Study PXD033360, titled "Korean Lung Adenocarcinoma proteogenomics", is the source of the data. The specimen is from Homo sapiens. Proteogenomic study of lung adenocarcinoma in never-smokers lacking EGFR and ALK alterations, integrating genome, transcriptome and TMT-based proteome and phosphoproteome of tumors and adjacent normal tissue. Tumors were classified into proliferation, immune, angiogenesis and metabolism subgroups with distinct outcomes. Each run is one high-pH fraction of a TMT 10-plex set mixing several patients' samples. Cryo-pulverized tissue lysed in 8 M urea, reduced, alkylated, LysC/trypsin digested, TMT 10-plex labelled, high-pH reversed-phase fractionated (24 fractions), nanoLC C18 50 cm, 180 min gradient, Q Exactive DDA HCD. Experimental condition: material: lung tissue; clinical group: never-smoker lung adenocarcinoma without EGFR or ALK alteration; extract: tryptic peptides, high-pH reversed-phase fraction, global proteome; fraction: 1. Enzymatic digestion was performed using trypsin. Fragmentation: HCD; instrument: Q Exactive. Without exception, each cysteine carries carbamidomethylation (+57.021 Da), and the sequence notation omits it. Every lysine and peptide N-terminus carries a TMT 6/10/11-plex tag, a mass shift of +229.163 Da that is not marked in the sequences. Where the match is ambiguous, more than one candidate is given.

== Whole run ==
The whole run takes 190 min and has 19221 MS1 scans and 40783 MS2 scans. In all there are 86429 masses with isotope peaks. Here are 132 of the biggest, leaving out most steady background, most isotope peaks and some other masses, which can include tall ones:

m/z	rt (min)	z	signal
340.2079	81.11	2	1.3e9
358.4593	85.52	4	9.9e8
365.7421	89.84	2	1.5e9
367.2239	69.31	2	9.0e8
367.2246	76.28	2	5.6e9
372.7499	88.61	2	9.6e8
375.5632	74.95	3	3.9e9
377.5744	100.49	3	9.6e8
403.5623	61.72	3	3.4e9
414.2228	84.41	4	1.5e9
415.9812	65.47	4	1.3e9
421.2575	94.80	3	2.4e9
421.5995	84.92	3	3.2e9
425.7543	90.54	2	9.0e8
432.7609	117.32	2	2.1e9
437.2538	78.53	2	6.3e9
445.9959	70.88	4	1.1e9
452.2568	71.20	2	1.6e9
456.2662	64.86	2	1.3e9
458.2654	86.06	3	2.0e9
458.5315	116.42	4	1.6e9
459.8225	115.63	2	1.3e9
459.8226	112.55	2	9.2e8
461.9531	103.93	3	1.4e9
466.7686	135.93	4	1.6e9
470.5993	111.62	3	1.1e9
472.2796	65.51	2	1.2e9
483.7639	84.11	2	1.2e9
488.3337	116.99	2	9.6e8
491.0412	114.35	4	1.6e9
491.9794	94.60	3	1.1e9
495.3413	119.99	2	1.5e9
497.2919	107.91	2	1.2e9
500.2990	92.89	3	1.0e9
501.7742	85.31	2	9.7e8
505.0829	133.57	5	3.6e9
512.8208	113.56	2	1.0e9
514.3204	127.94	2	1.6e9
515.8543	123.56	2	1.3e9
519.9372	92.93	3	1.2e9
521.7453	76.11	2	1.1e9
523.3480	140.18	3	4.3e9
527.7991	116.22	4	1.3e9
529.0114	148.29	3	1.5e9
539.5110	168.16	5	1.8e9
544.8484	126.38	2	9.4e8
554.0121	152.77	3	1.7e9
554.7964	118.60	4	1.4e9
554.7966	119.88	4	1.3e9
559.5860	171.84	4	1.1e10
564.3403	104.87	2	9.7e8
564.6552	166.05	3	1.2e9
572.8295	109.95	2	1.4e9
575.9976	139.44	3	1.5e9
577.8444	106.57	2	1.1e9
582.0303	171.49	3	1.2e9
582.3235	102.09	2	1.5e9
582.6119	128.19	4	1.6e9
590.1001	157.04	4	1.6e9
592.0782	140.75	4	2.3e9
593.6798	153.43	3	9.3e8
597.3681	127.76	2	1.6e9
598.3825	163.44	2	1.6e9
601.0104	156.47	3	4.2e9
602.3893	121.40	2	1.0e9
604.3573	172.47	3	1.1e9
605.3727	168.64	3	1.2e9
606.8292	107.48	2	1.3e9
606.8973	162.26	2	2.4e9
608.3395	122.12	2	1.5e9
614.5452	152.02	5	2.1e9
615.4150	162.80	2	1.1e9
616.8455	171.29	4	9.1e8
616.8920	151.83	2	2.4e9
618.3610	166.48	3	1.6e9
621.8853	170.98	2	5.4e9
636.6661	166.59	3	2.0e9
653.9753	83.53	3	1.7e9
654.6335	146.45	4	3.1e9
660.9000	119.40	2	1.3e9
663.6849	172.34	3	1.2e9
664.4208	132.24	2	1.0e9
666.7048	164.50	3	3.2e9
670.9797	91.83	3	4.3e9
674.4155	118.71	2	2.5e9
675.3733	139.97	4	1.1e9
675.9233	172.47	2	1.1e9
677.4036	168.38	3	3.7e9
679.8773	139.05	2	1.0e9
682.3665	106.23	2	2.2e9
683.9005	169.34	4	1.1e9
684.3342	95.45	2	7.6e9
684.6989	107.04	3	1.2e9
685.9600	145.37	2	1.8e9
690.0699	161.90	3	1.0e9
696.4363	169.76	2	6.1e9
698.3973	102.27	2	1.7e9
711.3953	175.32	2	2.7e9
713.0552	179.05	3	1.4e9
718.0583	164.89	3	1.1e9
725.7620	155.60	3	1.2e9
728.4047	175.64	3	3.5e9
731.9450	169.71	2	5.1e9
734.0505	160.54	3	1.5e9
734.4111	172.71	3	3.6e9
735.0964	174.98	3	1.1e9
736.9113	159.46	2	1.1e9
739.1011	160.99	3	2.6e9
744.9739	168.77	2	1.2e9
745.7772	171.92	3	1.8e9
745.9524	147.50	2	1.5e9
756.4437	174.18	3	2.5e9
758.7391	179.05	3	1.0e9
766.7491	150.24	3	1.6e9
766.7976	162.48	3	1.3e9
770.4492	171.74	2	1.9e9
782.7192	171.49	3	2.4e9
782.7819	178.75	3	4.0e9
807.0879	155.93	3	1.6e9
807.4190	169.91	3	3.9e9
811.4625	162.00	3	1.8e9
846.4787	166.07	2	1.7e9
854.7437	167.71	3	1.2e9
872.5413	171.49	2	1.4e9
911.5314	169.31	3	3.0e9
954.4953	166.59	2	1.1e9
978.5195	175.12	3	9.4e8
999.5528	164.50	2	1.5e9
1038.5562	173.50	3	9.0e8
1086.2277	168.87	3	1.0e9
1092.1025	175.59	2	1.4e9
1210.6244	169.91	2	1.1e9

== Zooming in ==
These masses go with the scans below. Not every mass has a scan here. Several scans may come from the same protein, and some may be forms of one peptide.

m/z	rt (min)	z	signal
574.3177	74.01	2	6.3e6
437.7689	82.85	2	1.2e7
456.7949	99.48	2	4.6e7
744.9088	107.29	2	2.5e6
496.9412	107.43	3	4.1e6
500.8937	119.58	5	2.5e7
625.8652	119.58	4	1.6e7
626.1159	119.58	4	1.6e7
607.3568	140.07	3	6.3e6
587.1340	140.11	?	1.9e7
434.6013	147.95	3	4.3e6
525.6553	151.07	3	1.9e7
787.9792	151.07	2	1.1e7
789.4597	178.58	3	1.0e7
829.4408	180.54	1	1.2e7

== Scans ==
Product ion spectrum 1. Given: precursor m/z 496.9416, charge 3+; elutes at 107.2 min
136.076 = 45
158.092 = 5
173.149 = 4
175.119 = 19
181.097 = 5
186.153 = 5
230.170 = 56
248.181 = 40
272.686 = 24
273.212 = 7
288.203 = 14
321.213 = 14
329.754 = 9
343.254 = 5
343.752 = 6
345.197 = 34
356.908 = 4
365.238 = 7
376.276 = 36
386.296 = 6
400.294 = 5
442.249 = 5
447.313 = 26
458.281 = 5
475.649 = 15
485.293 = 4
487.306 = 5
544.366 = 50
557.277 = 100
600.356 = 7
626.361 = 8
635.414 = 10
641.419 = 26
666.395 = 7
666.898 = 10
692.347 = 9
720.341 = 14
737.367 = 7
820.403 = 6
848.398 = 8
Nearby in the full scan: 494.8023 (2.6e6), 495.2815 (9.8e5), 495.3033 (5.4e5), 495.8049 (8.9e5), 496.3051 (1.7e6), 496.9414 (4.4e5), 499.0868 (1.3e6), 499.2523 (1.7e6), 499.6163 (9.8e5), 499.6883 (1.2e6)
Assignments: {"376.276": "y1", "447.313": "y2", "544.366": "y3", "272.686": "y3 2+", "641.419": "y4", "321.213": "y4 2+", "345.197": "b1", "442.249": "b2", "557.277": "b3", "720.341": "b4", "848.398": "b5", "692.347": "a4", "820.403": "a5", "136.076": "immonium Y", "230.170": "tag ion"}
Ranked matches: {"DPDYQPPAK": "99%"}
Source protein: Transcriptional repressor CTCF (CTCF, P49711)

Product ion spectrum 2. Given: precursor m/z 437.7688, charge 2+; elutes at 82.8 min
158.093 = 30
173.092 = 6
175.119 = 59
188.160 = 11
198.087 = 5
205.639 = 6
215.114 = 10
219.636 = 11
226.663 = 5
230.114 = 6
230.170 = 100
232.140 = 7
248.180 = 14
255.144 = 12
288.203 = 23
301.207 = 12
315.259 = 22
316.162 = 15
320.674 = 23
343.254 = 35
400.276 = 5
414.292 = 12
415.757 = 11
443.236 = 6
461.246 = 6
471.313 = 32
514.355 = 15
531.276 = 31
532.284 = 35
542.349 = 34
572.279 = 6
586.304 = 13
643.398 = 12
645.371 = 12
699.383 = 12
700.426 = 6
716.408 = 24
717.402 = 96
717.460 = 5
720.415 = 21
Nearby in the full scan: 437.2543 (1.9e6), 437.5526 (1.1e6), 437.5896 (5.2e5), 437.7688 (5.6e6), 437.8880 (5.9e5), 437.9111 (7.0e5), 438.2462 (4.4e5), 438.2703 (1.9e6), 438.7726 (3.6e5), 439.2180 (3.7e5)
Assignments: {"175.119": "y1", "232.140": "y2", "461.246": "y5", "532.284": "y6", "343.254": "b1", "414.292": "b2", "471.313": "b3", "542.349": "b4", "643.398": "b5", "158.093": "y1-NH3", "215.114": "y2-NH3", "316.162": "y3-NH3", "443.236": "y5-H2O", "315.259": "a1", "514.355": "a4", "230.114": "int. GAT", "230.170": "tag ion"}
Ranked matches: {"LAGATGR": "90%"}
Source protein: Peroxisomal 2,4-dienoyl-CoA reductase [(3E)-enoyl-CoA-producing] (DECR2, Q9NUI1)

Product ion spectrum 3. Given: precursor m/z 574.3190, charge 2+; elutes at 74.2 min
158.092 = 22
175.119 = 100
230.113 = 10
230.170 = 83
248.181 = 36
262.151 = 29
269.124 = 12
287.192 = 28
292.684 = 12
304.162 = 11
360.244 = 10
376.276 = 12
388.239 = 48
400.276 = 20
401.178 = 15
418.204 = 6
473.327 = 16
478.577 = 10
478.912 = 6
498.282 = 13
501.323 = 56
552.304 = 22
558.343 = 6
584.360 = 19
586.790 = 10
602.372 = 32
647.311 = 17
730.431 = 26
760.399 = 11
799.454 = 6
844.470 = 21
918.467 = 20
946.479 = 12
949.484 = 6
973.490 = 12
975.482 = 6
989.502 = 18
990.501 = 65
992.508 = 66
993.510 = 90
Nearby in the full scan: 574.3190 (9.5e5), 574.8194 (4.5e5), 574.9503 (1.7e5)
Assignments: {"175.119": "y1", "304.162": "y2", "418.204": "y3", "647.311": "y5", "760.399": "y6", "287.192": "b1", "388.239": "b2", "501.323": "b3", "602.372": "b4", "730.431": "b5", "844.470": "b6", "158.092": "y1-NH3", "401.178": "y3-NH3", "584.360": "b4-H2O", "360.244": "a2", "473.327": "a3", "230.113": "int. TQ", "230.170": "tag ion"}
Ranked matches: {"GTITQNER": "99%"}
Source protein: Inositol 1,4,5-trisphosphate-gated calcium channel ITPR2 (ITPR2, Q14571) (or a close relative)

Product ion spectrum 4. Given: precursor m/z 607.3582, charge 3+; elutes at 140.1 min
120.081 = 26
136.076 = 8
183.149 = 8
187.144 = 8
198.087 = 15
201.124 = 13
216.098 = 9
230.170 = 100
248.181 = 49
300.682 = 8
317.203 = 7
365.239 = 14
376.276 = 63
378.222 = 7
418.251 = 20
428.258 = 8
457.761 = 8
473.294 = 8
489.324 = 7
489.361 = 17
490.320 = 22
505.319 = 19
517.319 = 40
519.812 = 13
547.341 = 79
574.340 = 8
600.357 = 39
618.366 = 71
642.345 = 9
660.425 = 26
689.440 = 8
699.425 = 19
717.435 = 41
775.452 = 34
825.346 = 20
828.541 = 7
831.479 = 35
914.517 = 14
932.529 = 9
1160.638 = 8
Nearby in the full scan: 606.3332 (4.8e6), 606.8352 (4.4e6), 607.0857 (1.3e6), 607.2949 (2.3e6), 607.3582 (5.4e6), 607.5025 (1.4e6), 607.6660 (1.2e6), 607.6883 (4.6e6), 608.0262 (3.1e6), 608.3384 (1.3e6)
Assignments: {"376.276": "y1", "490.320": "y2", "547.341": "y3", "660.425": "y4", "775.452": "y5", "317.203": "b1", "418.251": "b2", "517.319": "b3", "618.366": "b4", "717.435": "b5", "831.479": "b6", "932.529": "b7", "1160.638": "b9", "473.294": "y2-NH3", "600.357": "b4-H2O", "699.425": "b5-H2O", "914.517": "b7-H2O", "489.324": "a3", "689.440": "a5", "198.087": "int. NT-H2O", "201.124": "int. TV", "216.098": "int. NT", "230.170": "tag ion"}
Ranked matches: {"STVTVNTIDLGNK": "99%"}
Source protein: Inositol 1,4,5-trisphosphate-gated calcium channel ITPR2 (ITPR2, Q14571)

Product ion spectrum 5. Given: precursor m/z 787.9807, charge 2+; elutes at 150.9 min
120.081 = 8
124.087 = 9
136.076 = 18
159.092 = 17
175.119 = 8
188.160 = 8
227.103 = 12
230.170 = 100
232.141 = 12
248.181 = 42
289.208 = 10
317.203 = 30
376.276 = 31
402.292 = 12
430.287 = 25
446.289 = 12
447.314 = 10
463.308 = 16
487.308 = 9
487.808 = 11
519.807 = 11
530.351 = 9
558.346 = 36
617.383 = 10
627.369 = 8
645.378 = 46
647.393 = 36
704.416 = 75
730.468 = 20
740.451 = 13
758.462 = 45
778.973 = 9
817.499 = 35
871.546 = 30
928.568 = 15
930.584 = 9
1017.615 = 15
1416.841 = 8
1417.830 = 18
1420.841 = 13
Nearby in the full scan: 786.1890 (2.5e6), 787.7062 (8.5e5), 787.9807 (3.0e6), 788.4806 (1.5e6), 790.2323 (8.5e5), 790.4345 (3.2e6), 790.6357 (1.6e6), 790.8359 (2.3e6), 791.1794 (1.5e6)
Assignments: {"376.276": "y1", "463.308": "y2", "647.393": "y4", "704.416": "y5", "817.499": "y6", "930.584": "y7", "1017.615": "y8", "317.203": "b1", "430.287": "b2", "558.346": "b3", "645.378": "b4", "758.462": "b5", "871.546": "b6", "928.568": "b7", "627.369": "b4-H2O", "740.451": "b5-H2O", "289.208": "a1", "402.292": "a2", "530.351": "a3", "617.383": "a4", "730.468": "a5", "778.973": "prec-H2O 2+", "230.170": "tag ion"}
Ranked matches: {"SLQSLLGPSSK": "99%"}
Source protein: Coronin-7 (CORO7, P57737)

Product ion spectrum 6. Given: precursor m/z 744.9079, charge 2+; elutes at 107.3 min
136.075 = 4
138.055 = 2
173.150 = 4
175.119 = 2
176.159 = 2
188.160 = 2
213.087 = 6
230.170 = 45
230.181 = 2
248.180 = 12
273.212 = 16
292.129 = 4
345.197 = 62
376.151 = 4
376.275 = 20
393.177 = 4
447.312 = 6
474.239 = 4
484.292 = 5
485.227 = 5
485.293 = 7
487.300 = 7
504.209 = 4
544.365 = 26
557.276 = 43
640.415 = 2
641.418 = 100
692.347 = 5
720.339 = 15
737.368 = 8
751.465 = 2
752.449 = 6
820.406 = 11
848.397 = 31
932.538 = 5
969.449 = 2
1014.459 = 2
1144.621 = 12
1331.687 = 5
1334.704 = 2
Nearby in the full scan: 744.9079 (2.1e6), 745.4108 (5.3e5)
The same neutral mass as scan 1, in a different charge state and at about the same time. The peaks in common include that scan's b1, b3, b4, b5, y1, y2, y3 and y4.
Assignments: {"376.275": "y1", "447.312": "y2", "544.365": "y3", "641.418": "y4", "932.538": "y6", "1144.621": "y8", "345.197": "b1", "557.276": "b3", "720.339": "b4", "848.397": "b5", "752.449": "y5-NH3", "692.347": "a4", "820.406": "a5", "213.087": "int. PD", "292.129": "int. YQ", "376.151": "int. PDY", "504.209": "int. PDYQ", "136.075": "immonium Y", "230.170": "tag ion"}
Ranked matches: {"DPDYQPPAK": "99%"}
Source protein: Transcriptional repressor CTCF (CTCF, P49711)

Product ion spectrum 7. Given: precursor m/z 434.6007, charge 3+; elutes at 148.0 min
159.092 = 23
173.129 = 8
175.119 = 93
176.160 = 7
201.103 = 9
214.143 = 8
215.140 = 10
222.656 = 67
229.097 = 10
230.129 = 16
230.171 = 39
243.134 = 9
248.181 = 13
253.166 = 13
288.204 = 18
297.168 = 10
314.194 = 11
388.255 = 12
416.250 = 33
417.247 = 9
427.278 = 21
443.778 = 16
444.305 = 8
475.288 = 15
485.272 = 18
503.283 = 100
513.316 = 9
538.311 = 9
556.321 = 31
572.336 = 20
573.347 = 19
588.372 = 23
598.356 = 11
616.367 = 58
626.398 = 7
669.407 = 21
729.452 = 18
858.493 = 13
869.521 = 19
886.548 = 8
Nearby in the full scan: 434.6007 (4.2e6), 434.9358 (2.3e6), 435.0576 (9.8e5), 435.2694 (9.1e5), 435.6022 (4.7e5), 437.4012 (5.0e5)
Assignments: {"175.119": "y1", "444.305": "y3", "222.656": "y3 2+", "573.347": "y4", "886.548": "y7", "443.778": "y7 2+", "416.250": "b1", "503.283": "b2", "616.367": "b3", "729.452": "b4", "858.493": "b5", "314.194": "y2-NH3", "427.278": "y3-NH3", "214.143": "y3-NH3 2+", "556.321": "y4-NH3", "669.407": "y5-NH3", "869.521": "y7-NH3", "485.272": "b2-H2O", "598.356": "b3-H2O", "388.255": "a1", "475.288": "a2", "588.372": "a3", "215.140": "int. LE-CO", "243.134": "int. LE", "159.092": "immonium W", "230.171": "tag ion"}
Ranked matches: {"WSLLELRR": "99%"}
Source protein: Band 3 anion transport protein (SLC4A1, P02730)

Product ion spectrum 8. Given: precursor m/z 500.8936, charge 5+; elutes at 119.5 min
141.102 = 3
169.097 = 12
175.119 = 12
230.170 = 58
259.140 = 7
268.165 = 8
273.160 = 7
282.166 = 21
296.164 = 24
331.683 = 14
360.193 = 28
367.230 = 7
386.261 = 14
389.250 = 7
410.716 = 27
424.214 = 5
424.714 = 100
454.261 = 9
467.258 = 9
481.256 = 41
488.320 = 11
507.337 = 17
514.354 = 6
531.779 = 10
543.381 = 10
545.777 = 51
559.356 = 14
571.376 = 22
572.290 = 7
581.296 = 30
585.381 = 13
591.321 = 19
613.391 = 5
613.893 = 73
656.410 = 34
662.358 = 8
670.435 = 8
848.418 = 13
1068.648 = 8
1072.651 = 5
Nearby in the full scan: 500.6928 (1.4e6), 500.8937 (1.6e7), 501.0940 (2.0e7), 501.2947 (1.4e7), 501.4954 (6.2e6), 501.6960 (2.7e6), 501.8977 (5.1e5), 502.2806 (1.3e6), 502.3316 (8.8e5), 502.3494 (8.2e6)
Assignments: {"175.119": "y1", "389.250": "y3", "488.320": "y4", "559.356": "y5", "656.410": "y6", "507.337": "y7 2+", "585.381": "y9 2+", "613.893": "y10 2+", "670.435": "y11 2+", "367.230": "b1", "454.261": "b2", "591.321": "b3", "296.164": "b3 2+", "662.358": "b4", "331.683": "b4 2+", "360.193": "b5 2+", "848.418": "b6", "424.714": "b6 2+", "481.256": "b7 2+", "545.777": "b8 2+", "581.296": "b9 2+", "259.140": "y2-NH3", "572.290": "b9-H2O 2+", "141.102": "int. PA-CO", "169.097": "int. PA", "268.165": "int. PAV", "514.354": "int. GVK", "571.376": "int. GGVK", "230.170": "tag ion"}
Ranked matches: {"HSHAGELEALGGVKPAVLTR": "99%"}
Source protein: Band 3 anion transport protein (SLC4A1, P02730)

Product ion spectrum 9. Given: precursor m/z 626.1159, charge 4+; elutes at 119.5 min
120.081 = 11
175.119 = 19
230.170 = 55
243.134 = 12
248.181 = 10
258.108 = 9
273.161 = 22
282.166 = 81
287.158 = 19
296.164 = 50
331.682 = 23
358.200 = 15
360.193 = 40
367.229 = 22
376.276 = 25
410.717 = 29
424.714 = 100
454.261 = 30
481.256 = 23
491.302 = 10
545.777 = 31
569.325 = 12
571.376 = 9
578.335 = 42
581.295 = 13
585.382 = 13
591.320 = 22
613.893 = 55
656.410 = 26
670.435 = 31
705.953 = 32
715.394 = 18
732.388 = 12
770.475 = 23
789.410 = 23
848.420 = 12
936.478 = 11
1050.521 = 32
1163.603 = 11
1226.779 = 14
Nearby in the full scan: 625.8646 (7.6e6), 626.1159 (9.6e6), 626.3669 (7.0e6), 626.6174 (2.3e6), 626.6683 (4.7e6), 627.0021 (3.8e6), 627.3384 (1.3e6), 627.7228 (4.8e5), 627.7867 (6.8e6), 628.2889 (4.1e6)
Assignments: {"175.119": "y1", "656.410": "y6", "585.382": "y9 2+", "1226.779": "y10", "613.893": "y10 2+", "670.435": "y11 2+", "705.953": "y12 2+", "770.475": "y13 2+", "367.229": "b1", "454.261": "b2", "591.320": "b3", "296.164": "b3 2+", "331.682": "b4 2+", "360.193": "b5 2+", "848.420": "b6", "424.714": "b6 2+", "481.256": "b7 2+", "545.777": "b8 2+", "581.295": "b9 2+", "287.158": "b3-H2O 2+", "243.134": "int. EL", "258.108": "int. AGE", "571.376": "int. GGVK", "230.170": "tag ion"}
Ranked matches: {"HSHAGELEALGGVKPAVLTR at M+1": "99%"}
Source protein: Band 3 anion transport protein (SLC4A1, P02730)

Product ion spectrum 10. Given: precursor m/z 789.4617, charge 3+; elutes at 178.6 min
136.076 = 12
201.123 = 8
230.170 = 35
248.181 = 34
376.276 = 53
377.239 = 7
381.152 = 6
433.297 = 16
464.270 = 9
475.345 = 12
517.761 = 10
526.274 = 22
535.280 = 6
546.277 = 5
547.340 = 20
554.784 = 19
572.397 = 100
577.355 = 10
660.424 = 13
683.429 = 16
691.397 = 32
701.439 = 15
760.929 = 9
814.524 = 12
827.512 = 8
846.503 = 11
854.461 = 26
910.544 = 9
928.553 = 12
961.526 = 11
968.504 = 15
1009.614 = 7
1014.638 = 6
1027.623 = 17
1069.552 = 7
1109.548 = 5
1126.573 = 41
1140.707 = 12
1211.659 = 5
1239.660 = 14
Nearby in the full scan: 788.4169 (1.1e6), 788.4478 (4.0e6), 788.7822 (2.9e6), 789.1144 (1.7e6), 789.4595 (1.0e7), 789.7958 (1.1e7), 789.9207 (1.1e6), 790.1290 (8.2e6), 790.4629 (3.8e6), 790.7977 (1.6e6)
Assignments: {"376.276": "y1", "475.345": "y2", "572.397": "y3", "701.439": "y4", "814.524": "y5", "1014.638": "y7", "377.239": "b1", "464.270": "b2", "577.355": "b3", "691.397": "b4", "854.461": "b5", "968.504": "b6", "1069.552": "b7", "1126.573": "b8", "1239.660": "b9", "683.429": "y4-H2O", "1109.548": "b8-NH3", "1211.659": "a9", "201.123": "int. SL", "136.076": "immonium Y", "230.170": "tag ion"}
Ranked matches: {"FSLNYNTGLISILEPVK": "99%"}
Source protein: Protocadherin Fat 1 (FAT1, Q14517)

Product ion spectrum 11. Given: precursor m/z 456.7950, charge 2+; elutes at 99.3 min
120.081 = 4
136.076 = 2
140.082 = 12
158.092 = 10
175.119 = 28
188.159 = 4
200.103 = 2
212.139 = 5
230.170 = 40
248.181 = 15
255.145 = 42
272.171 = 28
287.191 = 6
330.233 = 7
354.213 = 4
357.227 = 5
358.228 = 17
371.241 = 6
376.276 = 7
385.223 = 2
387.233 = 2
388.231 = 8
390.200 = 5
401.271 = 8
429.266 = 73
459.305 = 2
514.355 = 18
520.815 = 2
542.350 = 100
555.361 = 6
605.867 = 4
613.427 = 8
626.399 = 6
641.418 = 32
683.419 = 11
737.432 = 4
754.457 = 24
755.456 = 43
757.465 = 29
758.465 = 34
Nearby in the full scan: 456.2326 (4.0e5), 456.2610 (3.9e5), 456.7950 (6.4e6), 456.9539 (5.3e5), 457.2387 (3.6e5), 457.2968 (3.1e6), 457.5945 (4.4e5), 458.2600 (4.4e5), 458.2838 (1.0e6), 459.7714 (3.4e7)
Assignments: {"175.119": "y1", "272.171": "y2", "371.241": "y3", "555.361": "y5", "626.399": "y6", "287.191": "b1", "358.228": "b2", "429.266": "b3", "542.350": "b4", "641.418": "b5", "158.092": "y1-NH3", "255.145": "y2-NH3", "354.213": "y3-NH3", "330.233": "a2", "401.271": "a3", "514.355": "a4", "613.427": "a5", "230.170": "tag ion"}
Ranked matches: {"GAALVPR": "99%"}
Source protein: Coronin-7 (CORO7, P57737)

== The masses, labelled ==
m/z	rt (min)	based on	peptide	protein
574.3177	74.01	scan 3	GTITQNER	ITPR2 (or a close relative)
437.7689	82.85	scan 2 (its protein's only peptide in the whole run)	LAGATGR	DECR2 (rests on one peptide)
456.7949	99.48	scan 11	GAALVPR	CORO7
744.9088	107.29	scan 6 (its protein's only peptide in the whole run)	DPDYQPPAK	CTCF (rests on one peptide)
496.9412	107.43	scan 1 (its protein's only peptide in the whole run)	DPDYQPPAK	CTCF (rests on one peptide)
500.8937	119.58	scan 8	HSHAGELEALGGVKPAVLTR	SLC4A1
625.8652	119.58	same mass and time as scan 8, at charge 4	HSHAGELEALGGVKPAVLTR	SLC4A1
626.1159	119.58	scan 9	HSHAGELEALGGVKPAVLTR at M+1	SLC4A1
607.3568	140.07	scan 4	STVTVNTIDLGNK	ITPR2
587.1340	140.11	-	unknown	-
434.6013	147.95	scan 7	WSLLELRR	SLC4A1
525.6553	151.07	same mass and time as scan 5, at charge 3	SLQSLLGPSSK	CORO7
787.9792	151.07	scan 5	SLQSLLGPSSK	CORO7
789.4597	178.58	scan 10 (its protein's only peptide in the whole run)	FSLNYNTGLISILEPVK	FAT1 (rests on one peptide)
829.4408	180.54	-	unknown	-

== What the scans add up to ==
- Scans 3 and 4: 2 peptides of Inositol 1,4,5-trisphosphate-gated calcium channel ITPR2 (ITPR2, Q14571). These scans cover residues 462-469 and 1823-1835 of its 2701 residues. 1 of the peptides could also come from a close relative.
- Scans 5 and 11: 2 peptides of Coronin-7 (CORO7, P57737). These scans cover residues 311-317 and 462-472 of its 925 residues.
- Scans 7, 8 and 9: 2 peptides of Band 3 anion transport protein (SLC4A1, P02730). These scans cover residues 105-112 and 161-180 of its 911 residues.